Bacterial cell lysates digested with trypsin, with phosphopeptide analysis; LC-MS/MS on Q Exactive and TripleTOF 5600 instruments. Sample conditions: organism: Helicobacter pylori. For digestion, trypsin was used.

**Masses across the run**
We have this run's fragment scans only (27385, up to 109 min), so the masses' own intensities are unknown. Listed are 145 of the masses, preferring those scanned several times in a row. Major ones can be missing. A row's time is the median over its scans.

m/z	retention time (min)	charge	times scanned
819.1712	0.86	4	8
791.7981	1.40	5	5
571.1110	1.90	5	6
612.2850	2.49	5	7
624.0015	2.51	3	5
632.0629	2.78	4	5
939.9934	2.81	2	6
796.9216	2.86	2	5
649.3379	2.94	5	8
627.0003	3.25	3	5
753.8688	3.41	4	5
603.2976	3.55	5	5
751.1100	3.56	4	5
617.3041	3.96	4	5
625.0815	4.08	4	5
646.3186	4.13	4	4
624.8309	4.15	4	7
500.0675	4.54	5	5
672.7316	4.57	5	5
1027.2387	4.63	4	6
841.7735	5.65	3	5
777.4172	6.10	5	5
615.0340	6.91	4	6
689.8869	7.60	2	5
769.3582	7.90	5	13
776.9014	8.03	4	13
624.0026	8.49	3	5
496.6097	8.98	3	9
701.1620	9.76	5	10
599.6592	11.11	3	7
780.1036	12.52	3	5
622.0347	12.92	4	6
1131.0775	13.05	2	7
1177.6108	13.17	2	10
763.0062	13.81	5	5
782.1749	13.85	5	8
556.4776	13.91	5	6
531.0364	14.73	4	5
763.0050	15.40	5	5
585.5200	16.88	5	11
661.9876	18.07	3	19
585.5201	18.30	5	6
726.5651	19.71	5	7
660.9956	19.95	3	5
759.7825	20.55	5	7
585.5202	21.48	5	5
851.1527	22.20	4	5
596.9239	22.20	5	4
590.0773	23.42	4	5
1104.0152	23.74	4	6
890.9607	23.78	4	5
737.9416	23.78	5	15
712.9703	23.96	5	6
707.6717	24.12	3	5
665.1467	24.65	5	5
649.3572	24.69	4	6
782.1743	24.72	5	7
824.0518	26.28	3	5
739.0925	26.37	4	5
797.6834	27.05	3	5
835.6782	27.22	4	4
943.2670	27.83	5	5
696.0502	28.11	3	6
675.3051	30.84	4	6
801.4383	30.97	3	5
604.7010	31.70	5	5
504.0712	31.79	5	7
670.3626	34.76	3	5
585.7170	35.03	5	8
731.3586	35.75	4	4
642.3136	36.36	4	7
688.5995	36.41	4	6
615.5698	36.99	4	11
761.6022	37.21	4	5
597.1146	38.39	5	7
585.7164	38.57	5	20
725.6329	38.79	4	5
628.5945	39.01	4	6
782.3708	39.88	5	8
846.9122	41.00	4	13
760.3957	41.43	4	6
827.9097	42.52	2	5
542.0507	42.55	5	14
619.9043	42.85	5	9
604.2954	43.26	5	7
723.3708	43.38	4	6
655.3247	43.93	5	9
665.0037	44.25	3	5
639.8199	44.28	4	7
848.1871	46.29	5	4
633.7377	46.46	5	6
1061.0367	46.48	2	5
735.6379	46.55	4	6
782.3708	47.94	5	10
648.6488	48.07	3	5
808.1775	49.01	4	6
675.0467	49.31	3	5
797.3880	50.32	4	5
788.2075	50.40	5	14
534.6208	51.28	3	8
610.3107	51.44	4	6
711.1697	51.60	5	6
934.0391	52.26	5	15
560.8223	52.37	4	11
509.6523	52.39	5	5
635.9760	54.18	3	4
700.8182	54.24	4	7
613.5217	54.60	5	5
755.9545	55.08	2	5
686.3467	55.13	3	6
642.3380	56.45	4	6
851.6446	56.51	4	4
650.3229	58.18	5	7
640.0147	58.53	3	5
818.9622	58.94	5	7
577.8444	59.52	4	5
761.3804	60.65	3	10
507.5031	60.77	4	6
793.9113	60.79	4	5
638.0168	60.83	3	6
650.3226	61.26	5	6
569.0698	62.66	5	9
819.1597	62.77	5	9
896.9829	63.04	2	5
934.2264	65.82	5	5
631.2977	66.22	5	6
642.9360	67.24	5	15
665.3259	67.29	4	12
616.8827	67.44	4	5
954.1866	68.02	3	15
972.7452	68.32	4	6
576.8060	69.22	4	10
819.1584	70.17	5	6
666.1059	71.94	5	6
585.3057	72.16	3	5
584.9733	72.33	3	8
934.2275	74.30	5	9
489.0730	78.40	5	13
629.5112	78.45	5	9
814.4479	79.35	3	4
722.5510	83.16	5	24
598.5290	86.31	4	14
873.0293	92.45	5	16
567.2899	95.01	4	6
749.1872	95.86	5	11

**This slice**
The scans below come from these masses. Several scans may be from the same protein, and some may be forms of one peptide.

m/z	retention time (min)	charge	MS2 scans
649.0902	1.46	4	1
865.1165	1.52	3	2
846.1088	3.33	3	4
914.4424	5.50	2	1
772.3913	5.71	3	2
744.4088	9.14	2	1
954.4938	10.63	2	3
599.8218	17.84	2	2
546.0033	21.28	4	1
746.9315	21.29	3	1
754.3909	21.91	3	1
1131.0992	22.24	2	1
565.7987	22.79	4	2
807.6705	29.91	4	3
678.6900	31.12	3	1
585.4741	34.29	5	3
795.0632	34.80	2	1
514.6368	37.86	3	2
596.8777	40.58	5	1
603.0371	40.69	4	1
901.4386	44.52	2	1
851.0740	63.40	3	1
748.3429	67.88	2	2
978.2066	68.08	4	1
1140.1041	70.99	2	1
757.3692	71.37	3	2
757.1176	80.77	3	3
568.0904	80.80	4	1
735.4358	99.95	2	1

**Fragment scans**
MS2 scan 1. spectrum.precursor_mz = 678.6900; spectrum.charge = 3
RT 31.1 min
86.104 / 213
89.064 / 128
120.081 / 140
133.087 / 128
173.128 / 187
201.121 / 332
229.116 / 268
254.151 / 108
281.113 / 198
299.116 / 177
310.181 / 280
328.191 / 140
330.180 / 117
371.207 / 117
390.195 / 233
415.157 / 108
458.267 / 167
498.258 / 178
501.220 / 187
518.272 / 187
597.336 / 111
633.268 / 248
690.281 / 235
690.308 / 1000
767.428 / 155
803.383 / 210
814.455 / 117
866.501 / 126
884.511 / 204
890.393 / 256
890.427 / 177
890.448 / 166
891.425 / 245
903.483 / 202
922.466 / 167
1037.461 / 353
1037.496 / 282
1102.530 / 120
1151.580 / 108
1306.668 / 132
Possible identities:
  EVVVSTLGVLFSLGDQNEK (99%)
Source protein: Fe(2+) transporter FeoB (feoB, O25396)
Fragment annotation:
120.081 → imm(F)
201.121 → a2
229.116 → b2
310.181 → b3-H2O
328.191 → b3
390.195 → y3
415.157 → int(GDQN)
597.336 → b6-H2O
690.308 → y6
767.428 → b8-H2O
803.383 → y7
866.501 → b9-H2O
884.511 → b9
890.427 → y8
903.483 → y17++
1037.496 → y9
1306.668 → y12

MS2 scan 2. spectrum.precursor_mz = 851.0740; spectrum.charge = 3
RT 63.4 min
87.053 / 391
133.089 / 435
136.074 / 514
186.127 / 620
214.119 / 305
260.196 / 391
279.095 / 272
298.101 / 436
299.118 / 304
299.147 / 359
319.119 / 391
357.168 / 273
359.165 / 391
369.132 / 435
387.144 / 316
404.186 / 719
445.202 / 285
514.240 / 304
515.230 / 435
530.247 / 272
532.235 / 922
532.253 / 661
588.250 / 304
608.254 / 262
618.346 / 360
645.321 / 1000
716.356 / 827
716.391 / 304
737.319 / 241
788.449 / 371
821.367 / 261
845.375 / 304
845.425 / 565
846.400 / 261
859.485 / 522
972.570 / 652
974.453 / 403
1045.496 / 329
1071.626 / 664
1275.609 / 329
Possible identities:
  NVWC(+57.02)ANFNGGM(+15.99)QVVLAGVKDDLK (40%)
Source protein: Malonyl CoA-acyl carrier protein transacylase (BB432_01315, A0AAX0RLB7), if the peptide is right
Fragment annotation:
186.127 → a2
214.119 → b2
260.196 → y2
618.346 → y5
716.391 → y13++
845.425 → p-NH3+++

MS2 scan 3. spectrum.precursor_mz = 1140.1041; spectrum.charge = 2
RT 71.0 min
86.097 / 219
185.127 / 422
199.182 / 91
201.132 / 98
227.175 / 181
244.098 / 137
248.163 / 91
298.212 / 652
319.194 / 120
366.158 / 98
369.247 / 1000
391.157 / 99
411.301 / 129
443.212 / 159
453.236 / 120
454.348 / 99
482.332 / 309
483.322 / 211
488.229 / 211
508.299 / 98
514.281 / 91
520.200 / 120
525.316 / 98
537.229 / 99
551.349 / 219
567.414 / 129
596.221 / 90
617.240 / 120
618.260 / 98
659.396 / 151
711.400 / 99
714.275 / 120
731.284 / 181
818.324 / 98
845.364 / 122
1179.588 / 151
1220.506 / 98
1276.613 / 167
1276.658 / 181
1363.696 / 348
Possible identities:
  IALAILSSFSPNEFES(+27.99)IIATK (35%)
Source protein: a variant or close relative of Holliday junction branch migration complex subunit RuvA (ruvA, Q9ZKW9), if the peptide is right
Fragment annotation:
86.097 → imm(L/I)
185.127 → b2
199.182 → int(IL-CO)
227.175 → int(IL)
248.163 → y2
298.212 → b3
319.194 → y3
369.247 → b4
482.332 → b5
520.200 → int(NEFE)
1179.588 → y10
1276.658 → y11
1363.696 → y12

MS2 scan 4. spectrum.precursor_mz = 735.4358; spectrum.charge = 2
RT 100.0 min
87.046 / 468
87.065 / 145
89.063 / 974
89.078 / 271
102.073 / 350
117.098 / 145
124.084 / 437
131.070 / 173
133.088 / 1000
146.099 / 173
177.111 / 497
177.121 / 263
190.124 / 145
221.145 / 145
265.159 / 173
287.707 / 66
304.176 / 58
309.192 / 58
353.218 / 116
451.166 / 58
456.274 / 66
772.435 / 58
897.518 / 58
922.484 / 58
Possible identities: no reliable match

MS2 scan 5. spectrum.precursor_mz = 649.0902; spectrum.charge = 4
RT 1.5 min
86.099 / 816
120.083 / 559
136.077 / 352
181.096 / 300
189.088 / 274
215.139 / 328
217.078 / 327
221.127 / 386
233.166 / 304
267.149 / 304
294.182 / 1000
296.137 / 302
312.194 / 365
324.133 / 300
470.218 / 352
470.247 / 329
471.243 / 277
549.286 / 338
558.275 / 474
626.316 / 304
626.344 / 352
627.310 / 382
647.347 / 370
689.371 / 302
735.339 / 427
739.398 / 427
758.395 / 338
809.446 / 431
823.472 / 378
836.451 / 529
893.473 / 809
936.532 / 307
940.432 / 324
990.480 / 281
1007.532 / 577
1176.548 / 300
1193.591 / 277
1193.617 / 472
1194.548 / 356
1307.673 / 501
Possible identities:
  LFSEVIESAPTILWNGPLGVH(+57.02)EK (25%)
  LFSEVIESAPTILWNGPLGVHE(+57.02)K (5%)
  LFSEVIESAPTIIWNGPLGVHE(+57.02)K (5%)
Source protein: Phosphoglycerate kinase (pgk, P56154), if the peptide is right
Fragment annotation under the best match:
86.099 → imm(L/I)
120.083 → imm(F)
233.166 → a2
471.243 → int(EVIE)
558.275 → b5-H2O
626.316 → y5
689.371 → b6
739.398 → y6
809.446 → y14++
836.451 → y7
893.473 → y8
990.480 → y9-NH3
1007.532 → y9
1176.548 → y10-NH3
1193.617 → y10

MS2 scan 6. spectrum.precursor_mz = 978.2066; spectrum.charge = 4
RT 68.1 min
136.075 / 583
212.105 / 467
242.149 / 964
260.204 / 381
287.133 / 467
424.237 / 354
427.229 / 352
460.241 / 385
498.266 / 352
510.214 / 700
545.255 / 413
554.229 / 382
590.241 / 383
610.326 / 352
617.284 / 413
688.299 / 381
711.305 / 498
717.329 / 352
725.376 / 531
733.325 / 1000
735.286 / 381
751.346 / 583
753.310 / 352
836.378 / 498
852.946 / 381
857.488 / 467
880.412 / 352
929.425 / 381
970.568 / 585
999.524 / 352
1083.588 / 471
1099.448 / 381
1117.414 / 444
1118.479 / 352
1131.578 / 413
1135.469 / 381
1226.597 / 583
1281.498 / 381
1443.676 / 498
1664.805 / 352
Possible identities: unassigned

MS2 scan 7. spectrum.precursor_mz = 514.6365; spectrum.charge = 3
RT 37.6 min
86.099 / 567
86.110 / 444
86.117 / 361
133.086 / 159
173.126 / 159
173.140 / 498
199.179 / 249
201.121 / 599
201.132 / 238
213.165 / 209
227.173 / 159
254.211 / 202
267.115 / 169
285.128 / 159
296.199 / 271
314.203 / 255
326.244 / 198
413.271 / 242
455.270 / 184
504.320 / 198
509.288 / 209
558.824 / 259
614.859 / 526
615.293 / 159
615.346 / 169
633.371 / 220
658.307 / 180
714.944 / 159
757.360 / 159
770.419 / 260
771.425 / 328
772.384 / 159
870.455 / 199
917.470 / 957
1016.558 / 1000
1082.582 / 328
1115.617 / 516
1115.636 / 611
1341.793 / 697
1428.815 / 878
Possible identities:
  LSLIVVFHEIMLK (99%)
Source protein: Uncharacterized protein (B0X69_02075, A0A2A6TCI9)
Fragment annotation:
86.099 → imm(L/I)
173.126 → a2
199.179 → int(LI-CO)
201.121 → b2
227.173 → int(LI)
296.199 → b3-H2O
314.203 → b3
326.244 → int(LIV)
504.320 → y4
614.859 → y10++
615.346 → y5-H2O
633.371 → y5
770.419 → y6
1016.558 → y8
1115.636 → y9
1341.793 → y11
1428.815 → y12

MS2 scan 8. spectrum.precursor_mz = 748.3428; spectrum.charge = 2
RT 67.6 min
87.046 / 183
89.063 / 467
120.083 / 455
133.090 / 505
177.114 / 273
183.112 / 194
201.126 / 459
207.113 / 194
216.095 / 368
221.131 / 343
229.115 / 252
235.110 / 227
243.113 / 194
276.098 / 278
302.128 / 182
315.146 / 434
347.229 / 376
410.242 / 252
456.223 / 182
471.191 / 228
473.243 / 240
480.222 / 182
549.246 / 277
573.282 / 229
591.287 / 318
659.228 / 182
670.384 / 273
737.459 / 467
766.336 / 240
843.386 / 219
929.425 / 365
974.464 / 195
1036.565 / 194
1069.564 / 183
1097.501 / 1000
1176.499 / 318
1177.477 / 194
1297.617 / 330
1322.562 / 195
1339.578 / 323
Possible identities: unidentified

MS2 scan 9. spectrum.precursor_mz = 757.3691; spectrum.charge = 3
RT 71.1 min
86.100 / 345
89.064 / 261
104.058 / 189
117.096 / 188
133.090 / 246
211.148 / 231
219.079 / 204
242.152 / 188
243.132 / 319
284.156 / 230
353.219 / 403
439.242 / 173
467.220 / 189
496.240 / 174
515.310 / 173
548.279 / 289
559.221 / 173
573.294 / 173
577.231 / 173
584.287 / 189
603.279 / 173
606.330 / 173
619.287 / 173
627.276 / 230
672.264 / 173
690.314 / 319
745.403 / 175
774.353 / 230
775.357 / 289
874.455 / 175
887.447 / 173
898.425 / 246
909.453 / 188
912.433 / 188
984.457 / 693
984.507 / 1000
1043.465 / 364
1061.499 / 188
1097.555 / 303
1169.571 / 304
Possible identities:
  MDTQTLQNQIIPIFMSFDK (90%)
Source protein: Glycosyltransferase family 8 protein (F7218_07190, A0A7K1P2F0)
Fragment annotation:
219.079 → a2
496.240 → y4
559.221 → b5-H2O
577.231 → b5
627.276 → y5
690.314 → b6
774.353 → y6
887.447 → y7
1043.465 → b9-NH3
1097.555 → y9

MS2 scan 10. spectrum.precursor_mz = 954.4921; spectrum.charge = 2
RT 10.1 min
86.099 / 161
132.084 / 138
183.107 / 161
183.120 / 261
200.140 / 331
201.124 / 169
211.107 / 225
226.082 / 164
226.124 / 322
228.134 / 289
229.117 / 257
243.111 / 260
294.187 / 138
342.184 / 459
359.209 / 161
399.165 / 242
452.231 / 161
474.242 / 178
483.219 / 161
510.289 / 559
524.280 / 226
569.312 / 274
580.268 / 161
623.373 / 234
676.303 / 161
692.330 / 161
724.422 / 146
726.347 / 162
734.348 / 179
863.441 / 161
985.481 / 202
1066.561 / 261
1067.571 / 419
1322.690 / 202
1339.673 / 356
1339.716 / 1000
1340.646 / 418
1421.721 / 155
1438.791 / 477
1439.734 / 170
Possible identities:
  NLNQVSSVINDTISYLK (90%)
Source protein: Outer membrane protein (ECC12_04925, A0A438PSY1)
Fragment annotation:
86.099 → imm(L/I)
200.140 → a2
201.124 → int(IS)
211.107 → b2-NH3
228.134 → b2
452.231 → b4-H2O
510.289 → y4
569.312 → b5
623.373 → y5
724.422 → y6
726.347 → b7-NH3
1066.561 → y9
1322.690 → y12-NH3
1339.716 → y12
1438.791 → y13

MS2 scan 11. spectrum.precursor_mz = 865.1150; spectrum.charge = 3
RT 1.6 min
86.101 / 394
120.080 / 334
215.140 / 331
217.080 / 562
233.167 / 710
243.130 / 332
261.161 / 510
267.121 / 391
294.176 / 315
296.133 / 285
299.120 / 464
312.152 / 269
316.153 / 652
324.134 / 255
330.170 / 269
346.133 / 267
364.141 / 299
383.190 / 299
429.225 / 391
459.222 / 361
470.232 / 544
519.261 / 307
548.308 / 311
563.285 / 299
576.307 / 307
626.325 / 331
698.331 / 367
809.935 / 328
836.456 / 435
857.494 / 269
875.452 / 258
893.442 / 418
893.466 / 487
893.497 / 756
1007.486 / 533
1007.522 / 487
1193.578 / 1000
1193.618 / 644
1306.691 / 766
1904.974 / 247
Possible identities:
  LFSEVIESAPTILWNGPLGVH(+57.02)EK (25%)
  LFSEVIESAPTILWNGPLGVHE(+57.02)K (5%)
  LFSEVIESAPTIIWNGPLGVHE(+57.02)K (5%)
Source protein: Phosphoglycerate kinase (pgk, P56154), if the peptide is right
Fragment annotation under the best match:
120.080 → imm(F)
233.167 → a2
261.161 → b2
316.153 → int(SEV)
459.222 → b4-H2O
470.232 → y3
548.308 → a5
576.307 → b5
626.325 → y5
836.456 → y7
893.497 → y8
1007.522 → y9
1193.618 → y10
1306.691 → y11
1904.974 → y17

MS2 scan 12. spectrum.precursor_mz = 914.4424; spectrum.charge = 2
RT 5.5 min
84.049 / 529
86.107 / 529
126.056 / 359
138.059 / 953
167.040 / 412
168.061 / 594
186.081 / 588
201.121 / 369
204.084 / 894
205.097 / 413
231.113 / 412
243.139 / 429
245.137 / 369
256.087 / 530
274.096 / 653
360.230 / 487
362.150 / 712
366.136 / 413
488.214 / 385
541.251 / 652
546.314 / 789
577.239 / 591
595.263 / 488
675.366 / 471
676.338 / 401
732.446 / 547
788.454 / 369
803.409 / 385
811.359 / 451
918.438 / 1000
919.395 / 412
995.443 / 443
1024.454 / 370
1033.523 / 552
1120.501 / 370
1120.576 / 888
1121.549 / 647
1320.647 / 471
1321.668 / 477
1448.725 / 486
Possible identities:
  FTMQSISNMLESVNVK (99%)
Source protein: Flagellar P-ring protein (flgI, O25028)
Fragment annotation:
231.113 → b2-H2O
360.230 → y3
362.150 → b3-H2O
488.214 → int(NMLE)
546.314 → y5
577.239 → b5-H2O
595.263 → b5
675.366 → y6
788.454 → y7
1033.523 → y9
1120.576 → y10
1448.725 → y13

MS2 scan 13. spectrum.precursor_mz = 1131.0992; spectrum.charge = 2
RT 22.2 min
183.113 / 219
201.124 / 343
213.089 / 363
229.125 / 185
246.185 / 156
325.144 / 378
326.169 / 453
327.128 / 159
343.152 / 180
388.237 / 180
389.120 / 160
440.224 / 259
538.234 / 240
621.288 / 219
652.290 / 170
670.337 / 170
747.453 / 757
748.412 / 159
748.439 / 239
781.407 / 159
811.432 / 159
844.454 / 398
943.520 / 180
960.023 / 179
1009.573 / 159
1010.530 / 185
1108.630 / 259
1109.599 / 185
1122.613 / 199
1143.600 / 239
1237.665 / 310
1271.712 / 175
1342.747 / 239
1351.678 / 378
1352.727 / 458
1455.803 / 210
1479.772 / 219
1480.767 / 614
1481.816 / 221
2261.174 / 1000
Possible identities:
  EVNPDIIKN(+0.98)EVFDFVIVNR (30%)
  EVNPNIIKDEVFDFVIVNR picked at isotope +1 (10%)
Source protein: a variant or close relative of Cag pathogenicity island protein D (BCM300_00565, A0A238GUH8), if the peptide is right
Fragment annotation under the best match:
201.124 → a2
325.144 → b3-H2O
388.237 → y3
440.224 → b4
747.453 → y6
781.407 → b7
844.454 → y7-H2O
960.023 → y16++
1009.573 → y8
1108.630 → y9
1237.665 → y10
1480.767 → y12

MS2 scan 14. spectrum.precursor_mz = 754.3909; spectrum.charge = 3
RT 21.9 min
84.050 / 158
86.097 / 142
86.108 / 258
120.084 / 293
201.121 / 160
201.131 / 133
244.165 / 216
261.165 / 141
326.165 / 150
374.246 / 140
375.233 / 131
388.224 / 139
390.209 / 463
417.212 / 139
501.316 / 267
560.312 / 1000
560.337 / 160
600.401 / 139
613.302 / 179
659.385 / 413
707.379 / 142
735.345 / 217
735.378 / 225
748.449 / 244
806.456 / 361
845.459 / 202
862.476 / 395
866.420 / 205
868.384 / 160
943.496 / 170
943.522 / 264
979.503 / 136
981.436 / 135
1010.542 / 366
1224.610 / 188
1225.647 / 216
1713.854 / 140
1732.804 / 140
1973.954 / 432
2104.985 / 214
Possible identities:
  EVNPDIIKDEVFDFVIVNR (60%)
Source protein: Cag pathogenicity island protein D (BCM300_00565, A0A238GUH8), if the peptide is right
Fragment annotation:
86.097 → imm(L/I)
120.084 → imm(F)
201.121 → a2
388.224 → y3
501.316 → y4
845.459 → y7-NH3
862.476 → y7

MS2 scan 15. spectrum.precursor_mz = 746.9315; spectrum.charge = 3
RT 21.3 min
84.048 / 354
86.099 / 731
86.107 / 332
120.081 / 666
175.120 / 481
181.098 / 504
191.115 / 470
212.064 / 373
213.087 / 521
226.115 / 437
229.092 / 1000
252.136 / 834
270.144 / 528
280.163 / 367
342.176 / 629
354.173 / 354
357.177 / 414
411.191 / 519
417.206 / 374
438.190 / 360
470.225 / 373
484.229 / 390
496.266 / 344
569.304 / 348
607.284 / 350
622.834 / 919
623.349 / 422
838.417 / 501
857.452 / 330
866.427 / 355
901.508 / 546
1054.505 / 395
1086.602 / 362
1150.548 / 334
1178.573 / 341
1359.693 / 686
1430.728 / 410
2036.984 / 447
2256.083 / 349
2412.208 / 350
Possible identities: unknown

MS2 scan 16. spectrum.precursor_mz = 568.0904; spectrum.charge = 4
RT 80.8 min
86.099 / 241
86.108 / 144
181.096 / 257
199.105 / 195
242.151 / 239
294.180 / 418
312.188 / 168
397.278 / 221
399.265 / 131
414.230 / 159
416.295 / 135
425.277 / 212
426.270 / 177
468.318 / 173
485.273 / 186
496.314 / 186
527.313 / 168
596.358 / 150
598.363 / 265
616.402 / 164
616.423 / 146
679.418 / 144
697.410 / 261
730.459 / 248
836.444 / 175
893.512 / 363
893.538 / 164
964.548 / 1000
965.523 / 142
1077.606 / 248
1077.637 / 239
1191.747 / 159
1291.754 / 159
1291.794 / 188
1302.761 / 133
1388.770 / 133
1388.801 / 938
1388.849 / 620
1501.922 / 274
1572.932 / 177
Possible identities:
  ATALGLAVAIPTLIAYNSLLRK (99%)
Source protein: Biopolymer transport protein ExbB (exbB, O25897)
Fragment annotation:
86.099 → imm(L/I)
181.096 → int(PT-H2O)
199.105 → int(PT)
242.151 → int(ALG)
294.180 → int(IPT-H2O)
312.188 → int(IPT)
399.265 → y3-NH3
414.230 → b5
416.295 → y3
527.313 → b6
598.363 → b7
616.423 → y5
679.418 → b8-H2O
697.410 → b8
730.459 → y6
893.512 → y7
964.548 → y8
1077.637 → y9
1291.754 → y11
1388.849 → y12
1501.922 → y13
1572.932 → y14

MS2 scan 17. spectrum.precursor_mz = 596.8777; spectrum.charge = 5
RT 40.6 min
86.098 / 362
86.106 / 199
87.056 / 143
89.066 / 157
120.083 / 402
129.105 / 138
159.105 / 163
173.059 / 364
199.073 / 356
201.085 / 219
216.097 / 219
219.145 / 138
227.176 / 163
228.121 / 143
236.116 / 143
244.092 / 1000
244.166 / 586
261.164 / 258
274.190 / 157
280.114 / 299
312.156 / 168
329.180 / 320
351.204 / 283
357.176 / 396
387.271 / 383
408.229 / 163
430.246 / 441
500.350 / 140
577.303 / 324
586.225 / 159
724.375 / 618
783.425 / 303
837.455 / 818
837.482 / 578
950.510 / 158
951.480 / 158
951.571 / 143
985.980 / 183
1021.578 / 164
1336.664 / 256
Possible identities: no confident match

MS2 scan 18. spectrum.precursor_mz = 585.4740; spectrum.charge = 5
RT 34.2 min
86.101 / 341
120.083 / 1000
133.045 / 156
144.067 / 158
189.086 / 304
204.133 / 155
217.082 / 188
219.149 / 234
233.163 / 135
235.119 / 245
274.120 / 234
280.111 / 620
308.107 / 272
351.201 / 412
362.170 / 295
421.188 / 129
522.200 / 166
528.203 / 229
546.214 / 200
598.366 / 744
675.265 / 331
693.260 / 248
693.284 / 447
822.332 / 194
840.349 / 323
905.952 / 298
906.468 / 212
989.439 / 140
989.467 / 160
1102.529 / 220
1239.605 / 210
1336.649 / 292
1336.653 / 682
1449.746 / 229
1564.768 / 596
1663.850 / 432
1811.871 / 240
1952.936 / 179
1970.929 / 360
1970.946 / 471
Possible identities:
  DTGGSQFFLC(+57.02)FVDLPHLDGEHTVFGK (99%)
Source protein: Peptidyl-prolyl cis-trans isomerase (ppiA, O25982)
Fragment annotation:
120.083 → imm(F)
189.086 → a2
204.133 → y2
217.082 → b2
235.119 → int(PH)
274.120 → int(LC(+57.02))
280.111 → int(C(+57.02)F-CO)
308.107 → int(C(+57.02)F)
351.201 → y3
362.170 → int(FVD)
421.188 → int(FLC(+57.02))
522.200 → int(C(+57.02)FVD)
528.203 → b6-H2O
546.214 → b6
675.265 → b7-H2O
693.284 → b7
822.332 → b8-H2O
840.349 → b8
905.952 → y16++
989.467 → y9
1239.605 → y11
1336.653 → y12
1449.746 → y13
1564.768 → y14
1663.850 → y15
1952.936 → y17-H2O
1970.946 → y17

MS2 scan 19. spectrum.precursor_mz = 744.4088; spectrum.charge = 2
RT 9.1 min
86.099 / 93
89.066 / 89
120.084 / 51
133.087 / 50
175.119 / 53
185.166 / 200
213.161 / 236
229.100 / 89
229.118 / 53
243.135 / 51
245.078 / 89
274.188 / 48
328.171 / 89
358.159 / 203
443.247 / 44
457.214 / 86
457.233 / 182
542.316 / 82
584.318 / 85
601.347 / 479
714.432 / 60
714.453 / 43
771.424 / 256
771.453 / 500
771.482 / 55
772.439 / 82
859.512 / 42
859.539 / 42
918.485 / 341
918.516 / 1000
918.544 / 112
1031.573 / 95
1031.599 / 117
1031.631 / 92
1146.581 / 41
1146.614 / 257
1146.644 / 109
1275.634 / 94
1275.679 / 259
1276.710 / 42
Possible identities:
  VLEDIFGLPMVVR (99%)
Source protein: 3-deoxy-manno-octulosonate cytidylyltransferase (kdsB, O25016)
Fragment annotation:
86.099 → imm(L/I)
120.084 → imm(F)
175.119 → y1
185.166 → a2
213.161 → b2
229.100 → int(PM)
229.118 → int(DI)
243.135 → int(LE)
245.078 → int(ED)
274.188 → y2
328.171 → int(PMV)
358.159 → int(LED)
457.233 → b4
584.318 → y5-NH3
601.347 → y5
714.432 → y6
771.453 → y7
918.516 → y8
1031.599 → y9
1146.644 → y10
1275.679 → y11

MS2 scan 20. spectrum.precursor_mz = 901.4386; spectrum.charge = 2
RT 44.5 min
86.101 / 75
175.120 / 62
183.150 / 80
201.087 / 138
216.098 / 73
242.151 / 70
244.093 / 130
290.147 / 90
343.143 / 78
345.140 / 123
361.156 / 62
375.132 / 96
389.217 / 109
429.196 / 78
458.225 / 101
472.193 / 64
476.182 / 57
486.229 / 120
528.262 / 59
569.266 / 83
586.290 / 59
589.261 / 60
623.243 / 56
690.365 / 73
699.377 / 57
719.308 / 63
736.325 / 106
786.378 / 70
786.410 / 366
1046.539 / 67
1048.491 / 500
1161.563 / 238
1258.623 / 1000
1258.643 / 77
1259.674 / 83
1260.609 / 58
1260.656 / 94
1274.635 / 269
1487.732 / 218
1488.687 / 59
Possible identities:
  AEIDVLDNELSDLLDK (90%)
Source protein: chorismate mutase (HG562_01720, A0AAE7P683)
Fragment annotation:
201.087 → b2
429.196 → b4
528.262 → b5
690.365 → y6
786.410 → y7-NH3
1046.539 → y9
1161.563 → y10
1274.635 → y11

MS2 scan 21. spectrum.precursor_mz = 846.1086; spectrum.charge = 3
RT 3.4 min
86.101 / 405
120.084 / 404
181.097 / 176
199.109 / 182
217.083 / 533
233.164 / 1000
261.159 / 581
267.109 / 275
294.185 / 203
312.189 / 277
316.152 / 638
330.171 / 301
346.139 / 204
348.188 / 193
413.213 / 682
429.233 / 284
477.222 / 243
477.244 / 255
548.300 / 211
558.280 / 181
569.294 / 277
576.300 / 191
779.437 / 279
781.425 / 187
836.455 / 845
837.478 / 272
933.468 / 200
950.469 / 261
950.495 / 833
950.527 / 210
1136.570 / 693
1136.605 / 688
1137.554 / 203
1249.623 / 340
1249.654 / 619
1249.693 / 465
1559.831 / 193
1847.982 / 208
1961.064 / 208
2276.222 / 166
Possible identities:
  LFSEVIESAPTILWNGPLGVHEK (50%)
  LFSEVIESAPTIIWNGPLGVHEK (50%)
Source protein: Phosphoglycerate kinase (pgk, P56154)
Fragment annotation under the best match:
120.084 → imm(F)
217.083 → int(SE)
233.164 → a2
261.159 → b2
267.109 → int(HE)
312.189 → int(PTI)
348.188 → b3
413.213 → y3
429.233 → int(SEVI)
477.244 → b4
558.280 → b5-H2O
569.294 → y5
576.300 → b5
779.437 → y7
836.455 → y8
933.468 → y9-NH3
950.495 → y9
1136.570 → y10
1249.654 → y11
1847.982 → y17
1961.064 → y18
2276.222 → y21

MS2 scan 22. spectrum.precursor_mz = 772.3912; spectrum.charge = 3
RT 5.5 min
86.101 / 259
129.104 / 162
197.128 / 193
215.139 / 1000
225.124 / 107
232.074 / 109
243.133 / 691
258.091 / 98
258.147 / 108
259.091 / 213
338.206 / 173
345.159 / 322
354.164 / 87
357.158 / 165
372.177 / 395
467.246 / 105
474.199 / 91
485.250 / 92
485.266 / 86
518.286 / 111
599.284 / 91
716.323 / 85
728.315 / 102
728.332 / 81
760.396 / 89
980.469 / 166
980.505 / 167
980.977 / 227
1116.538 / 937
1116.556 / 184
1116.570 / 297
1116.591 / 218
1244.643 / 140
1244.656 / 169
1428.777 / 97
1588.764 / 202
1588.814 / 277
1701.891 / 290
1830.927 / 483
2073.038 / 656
Possible identities:
  EILEELC(+57.02)ALKPC(+57.02)VLEEIEK (50%)
  EILEELC(+57.02)ALKPC(+57.02)VLEELEK (50%)
Source protein: 3-deoxy-manno-octulosonate cytidylyltransferase (kdsB, O25016)
Fragment annotation under the best match:
215.139 → a2
225.124 → b2-H2O
232.074 → int(C(+57.02)A)
243.133 → b2
258.091 → int(PC(+57.02))
258.147 → y2-H2O
259.091 → int(EE)
338.206 → b3-H2O
345.159 → int(LC(+57.02)A)
354.164 → int(LEE-H2O)
357.158 → int(PC(+57.02)V)
372.177 → int(LEE)
467.246 → b4-H2O
474.199 → int(ELC(+57.02)A)
485.266 → b4
518.286 → y4
599.284 → int(PC(+57.02)VLE)
728.332 → int(PC(+57.02)VLEE)
760.396 → y6
980.505 → y16++
1116.556 → y9
1244.656 → y10
1428.777 → y12
1588.814 → y13
1701.891 → y14
1830.927 → y15
2073.038 → y17

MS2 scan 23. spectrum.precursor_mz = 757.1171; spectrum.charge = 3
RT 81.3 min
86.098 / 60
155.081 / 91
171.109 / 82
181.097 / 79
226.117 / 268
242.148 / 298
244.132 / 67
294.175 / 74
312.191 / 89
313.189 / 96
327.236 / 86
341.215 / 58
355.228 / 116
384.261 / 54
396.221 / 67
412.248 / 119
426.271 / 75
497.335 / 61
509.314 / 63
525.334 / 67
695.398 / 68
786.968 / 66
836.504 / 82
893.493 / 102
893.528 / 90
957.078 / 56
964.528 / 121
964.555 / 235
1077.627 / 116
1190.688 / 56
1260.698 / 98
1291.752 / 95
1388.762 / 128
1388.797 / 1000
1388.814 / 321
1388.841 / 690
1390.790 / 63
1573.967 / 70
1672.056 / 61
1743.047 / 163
The same neutral mass as scan 16, in a different charge state. Recurring here: scan 16's y7, y8, y9 and y11.
Possible identities:
  ATALGLAVAIPTLIAYNSLLRK (90%)
Source protein: Biopolymer transport protein ExbB (exbB, O25897)
Fragment annotation:
86.098 → imm(L/I)
155.081 → b2-H2O
226.117 → b3-H2O
242.148 → int(ALG)
244.132 → b3
312.191 → int(IPT)
341.215 → int(GLAV)
396.221 → b5-H2O
509.314 → b6-H2O
786.968 → y14++
836.504 → y15++
893.528 → y7
957.078 → y18++
964.555 → y8
1077.627 → y9
1291.752 → y11
1388.814 → y12
1743.047 → y16

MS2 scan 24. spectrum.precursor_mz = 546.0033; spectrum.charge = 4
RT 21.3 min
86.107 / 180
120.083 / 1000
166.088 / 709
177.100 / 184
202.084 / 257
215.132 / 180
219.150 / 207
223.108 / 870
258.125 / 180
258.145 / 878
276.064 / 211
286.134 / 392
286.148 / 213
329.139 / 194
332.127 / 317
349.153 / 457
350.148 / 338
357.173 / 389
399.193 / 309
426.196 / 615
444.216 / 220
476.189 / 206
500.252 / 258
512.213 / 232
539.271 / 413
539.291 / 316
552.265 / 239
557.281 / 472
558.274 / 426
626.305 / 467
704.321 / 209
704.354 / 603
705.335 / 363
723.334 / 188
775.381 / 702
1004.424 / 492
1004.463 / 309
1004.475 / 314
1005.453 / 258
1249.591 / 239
Possible identities:
  (+57.02)-DLASLC(+57.02)DVFVNDAFGTSHR (70%)
Source protein: Phosphoglycerate kinase (pgk, P56154), if the peptide is right
Fragment annotation:
120.083 → imm(F)
258.145 → a2
276.064 → int(C(+57.02)D)
286.134 → b2
357.173 → b3
426.196 → b4-H2O
444.216 → b4
500.252 → y4
539.271 → y5-H2O
539.291 → b5-H2O
552.265 → y10++
557.281 → y5
704.354 → y6
775.381 → y7
1004.463 → y9

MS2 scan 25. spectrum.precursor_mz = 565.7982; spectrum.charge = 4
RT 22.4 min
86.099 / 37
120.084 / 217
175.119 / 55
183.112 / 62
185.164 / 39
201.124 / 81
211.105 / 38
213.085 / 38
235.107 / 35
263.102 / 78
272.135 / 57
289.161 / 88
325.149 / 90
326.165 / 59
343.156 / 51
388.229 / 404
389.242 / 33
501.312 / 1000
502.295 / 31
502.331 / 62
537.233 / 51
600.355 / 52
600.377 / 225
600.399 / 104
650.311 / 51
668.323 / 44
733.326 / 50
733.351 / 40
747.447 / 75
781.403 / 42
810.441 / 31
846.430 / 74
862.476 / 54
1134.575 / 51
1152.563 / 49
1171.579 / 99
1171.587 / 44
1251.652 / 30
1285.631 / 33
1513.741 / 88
Possible identities:
  EVNPDIIKNEVFDFVIVNR (99%)
Source protein: a variant or close relative of Cag pathogenicity island protein D (BCM300_00565, A0A238GUH8)
Fragment annotation:
175.119 → y1
201.124 → a2
211.105 → b2-H2O
213.085 → int(PD)
235.107 → int(FD-CO)
263.102 → int(FD)
272.135 → y2-NH3
289.161 → y2
325.149 → b3-H2O
343.156 → b3
388.229 → y3
501.312 → y4
537.233 → b5-H2O
600.377 → y5
650.311 → b6-H2O
668.323 → b6
747.447 → y6
781.403 → b7
862.476 → y7
1134.575 → b10-H2O
1251.652 → b11
1513.741 → b13

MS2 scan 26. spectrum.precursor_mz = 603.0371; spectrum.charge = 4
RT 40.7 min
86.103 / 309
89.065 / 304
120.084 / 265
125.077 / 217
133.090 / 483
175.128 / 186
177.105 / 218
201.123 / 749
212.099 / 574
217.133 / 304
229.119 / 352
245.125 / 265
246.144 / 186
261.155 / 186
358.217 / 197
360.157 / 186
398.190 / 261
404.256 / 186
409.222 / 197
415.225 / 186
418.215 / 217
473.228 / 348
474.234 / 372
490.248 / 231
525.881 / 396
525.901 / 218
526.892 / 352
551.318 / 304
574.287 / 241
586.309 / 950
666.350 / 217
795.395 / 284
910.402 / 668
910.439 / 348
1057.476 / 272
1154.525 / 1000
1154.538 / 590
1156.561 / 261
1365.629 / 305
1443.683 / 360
Possible identities:
  DIEPFLDTIPNPFDEDFTKR (90%)
Source protein: Glycosyltransferase family 8 protein (F7218_06430, A0A7K1P199)
Fragment annotation:
201.123 → a2
229.119 → b2
404.256 → y3
551.318 → y4
574.287 → y19++++
666.350 → y5
795.395 → y6
910.439 → y7
1057.476 → y8
1154.538 → y9
1365.629 → y11

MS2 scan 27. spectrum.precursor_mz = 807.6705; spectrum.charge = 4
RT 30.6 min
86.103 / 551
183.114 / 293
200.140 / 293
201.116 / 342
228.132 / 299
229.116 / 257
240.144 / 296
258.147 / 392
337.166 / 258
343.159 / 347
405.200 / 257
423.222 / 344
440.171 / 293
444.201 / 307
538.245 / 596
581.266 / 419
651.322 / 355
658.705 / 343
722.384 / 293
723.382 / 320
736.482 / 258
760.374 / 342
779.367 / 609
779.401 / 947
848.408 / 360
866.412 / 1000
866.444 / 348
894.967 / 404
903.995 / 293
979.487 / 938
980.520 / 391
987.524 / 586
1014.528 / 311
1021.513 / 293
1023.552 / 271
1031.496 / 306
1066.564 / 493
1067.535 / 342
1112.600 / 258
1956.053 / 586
Possible identities:
  QVDGGLKPVFALGHSLGEVSAVSLSGALDFEK (90%)
Source protein: Malonyl CoA-acyl carrier protein transacylase (BB432_01315, A0AAX0RLB7) (or a close relative)
Fragment annotation:
200.140 → a2
228.132 → b2
229.116 → int(EV)
258.147 → y2-H2O
343.159 → b3
423.222 → y3
440.171 → b5-NH3
538.245 → y4
651.322 → y5
722.384 → y6
779.401 → y7
848.408 → y8-H2O
866.412 → y8
894.967 → b18-NH3++
979.487 → y9
987.524 → b20-H2O++
1023.552 → b10-H2O
1112.600 → b11

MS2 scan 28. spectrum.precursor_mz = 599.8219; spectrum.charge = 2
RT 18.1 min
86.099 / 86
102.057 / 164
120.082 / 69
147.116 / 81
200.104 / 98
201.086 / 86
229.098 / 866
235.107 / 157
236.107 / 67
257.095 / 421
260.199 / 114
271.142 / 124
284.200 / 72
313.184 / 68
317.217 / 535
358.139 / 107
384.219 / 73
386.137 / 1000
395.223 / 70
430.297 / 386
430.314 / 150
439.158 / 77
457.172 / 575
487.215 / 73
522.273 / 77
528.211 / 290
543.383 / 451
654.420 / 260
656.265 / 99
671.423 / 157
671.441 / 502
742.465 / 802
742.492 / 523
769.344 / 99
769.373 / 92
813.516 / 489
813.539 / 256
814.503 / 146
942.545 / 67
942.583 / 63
Possible identities:
  C(+39.99)LEAAQILGLK (75%)
Source protein: a variant or close relative of 3-deoxy-manno-octulosonate cytidylyltransferase (kdsB, O25016), if the peptide is right
Fragment annotation:
201.086 → int(EA)
229.098 → a2
257.095 → b2
260.199 → y2
313.184 → int(AQI)
317.217 → y3
358.139 → a3
384.219 → int(AAQI)
386.137 → b3
430.297 → y4
439.158 → b4-H2O
457.172 → b4
528.211 → b5
543.383 → y5
654.420 → y6-NH3
656.265 → b6
671.441 → y6
769.344 → b7
813.516 → y8
942.545 → y9

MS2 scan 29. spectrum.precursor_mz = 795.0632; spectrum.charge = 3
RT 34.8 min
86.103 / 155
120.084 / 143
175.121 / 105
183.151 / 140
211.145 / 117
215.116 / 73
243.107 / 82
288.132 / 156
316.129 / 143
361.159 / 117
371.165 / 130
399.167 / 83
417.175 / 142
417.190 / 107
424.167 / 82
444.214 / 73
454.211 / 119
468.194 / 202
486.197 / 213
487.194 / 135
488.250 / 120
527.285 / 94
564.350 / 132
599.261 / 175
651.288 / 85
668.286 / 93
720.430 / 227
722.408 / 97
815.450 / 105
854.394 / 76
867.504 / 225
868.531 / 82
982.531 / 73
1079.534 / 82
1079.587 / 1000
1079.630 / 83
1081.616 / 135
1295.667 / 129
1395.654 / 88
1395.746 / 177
Possible identities: none found

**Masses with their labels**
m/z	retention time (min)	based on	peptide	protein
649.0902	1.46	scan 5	LFSEVIESAPTILWNGPLGVH(+57.02)EK (only a guess)	pgk, if the peptide is right
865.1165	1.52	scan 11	LFSEVIESAPTILWNGPLGVH(+57.02)EK (only a guess)	pgk, if the peptide is right
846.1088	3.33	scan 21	LFSEVIESAPTILWNGPLGVHEK (I or L uncertain)	pgk
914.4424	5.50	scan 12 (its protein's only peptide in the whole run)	FTMQSISNMLESVNVK	flgI (rests on one peptide)
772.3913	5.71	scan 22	EILEELC(+57.02)ALKPC(+57.02)VLEEIEK (I or L uncertain)	kdsB
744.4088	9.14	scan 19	VLEDIFGLPMVVR	kdsB
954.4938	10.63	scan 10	NLNQVSSVINDTISYLK	Outer membrane protein (A0A438PSY1)
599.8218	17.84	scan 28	C(+39.99)LEAAQILGLK (uncertain)	a variant or close relative of kdsB, if the peptide is right
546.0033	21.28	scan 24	(+57.02)-DLASLC(+57.02)DVFVNDAFGTSHR (uncertain)	pgk, if the peptide is right
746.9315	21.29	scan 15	no label	-
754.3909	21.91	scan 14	EVNPDIIKDEVFDFVIVNR (uncertain)	Cag pathogenicity island protein D (A0A238GUH8), if the peptide is right
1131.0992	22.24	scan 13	EVNPDIIKN(+0.98)EVFDFVIVNR (only a guess)	a variant or close relative of Cag pathogenicity island protein D (A0A238GUH8), if the peptide is right
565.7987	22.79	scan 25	EVNPDIIKNEVFDFVIVNR	a variant or close relative of Cag pathogenicity island protein D (A0A238GUH8)
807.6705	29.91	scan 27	QVDGGLKPVFALGHSLGEVSAVSLSGALDFEK	Malonyl CoA-acyl carrier protein transacylase (A0AAX0RLB7) (or a close relative)
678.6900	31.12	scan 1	EVVVSTLGVLFSLGDQNEK	feoB
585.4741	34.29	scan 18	DTGGSQFFLC(+57.02)FVDLPHLDGEHTVFGK	ppiA
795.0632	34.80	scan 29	no label	-
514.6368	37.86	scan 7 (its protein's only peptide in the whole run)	LSLIVVFHEIMLK	Uncharacterized protein (A0A2A6TCI9) (rests on one peptide)
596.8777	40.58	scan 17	no label	-
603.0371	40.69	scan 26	DIEPFLDTIPNPFDEDFTKR	Glycosyltransferase family 8 protein (A0A7K1P199)
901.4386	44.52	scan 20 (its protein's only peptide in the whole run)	AEIDVLDNELSDLLDK	chorismate mutase (A0AAE7P683) (rests on one peptide)
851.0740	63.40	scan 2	NVWC(+57.02)ANFNGGM(+15.99)QVVLAGVKDDLK (only a guess)	Malonyl CoA-acyl carrier protein transacylase (A0AAX0RLB7), if the peptide is right
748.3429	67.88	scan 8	no label	-
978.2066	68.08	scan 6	no label	-
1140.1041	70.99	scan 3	IALAILSSFSPNEFES(+27.99)IIATK (only a guess)	a variant or close relative of ruvA, if the peptide is right
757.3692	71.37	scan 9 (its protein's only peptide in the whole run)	MDTQTLQNQIIPIFMSFDK	Glycosyltransferase family 8 protein (A0A7K1P2F0) (rests on one peptide)
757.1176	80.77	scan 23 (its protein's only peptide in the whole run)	ATALGLAVAIPTLIAYNSLLRK	exbB (rests on one peptide)
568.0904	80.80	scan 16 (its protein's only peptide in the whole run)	ATALGLAVAIPTLIAYNSLLRK	exbB (rests on one peptide)
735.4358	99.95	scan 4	no label	-

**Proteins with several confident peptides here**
- Scans 19 and 22: 2 peptides of 3-deoxy-manno-octulosonate cytidylyltransferase (kdsB, O25016). These scans cover residues 17-29 and 180-198 of its 243 residues. Scan 28 may belong here too.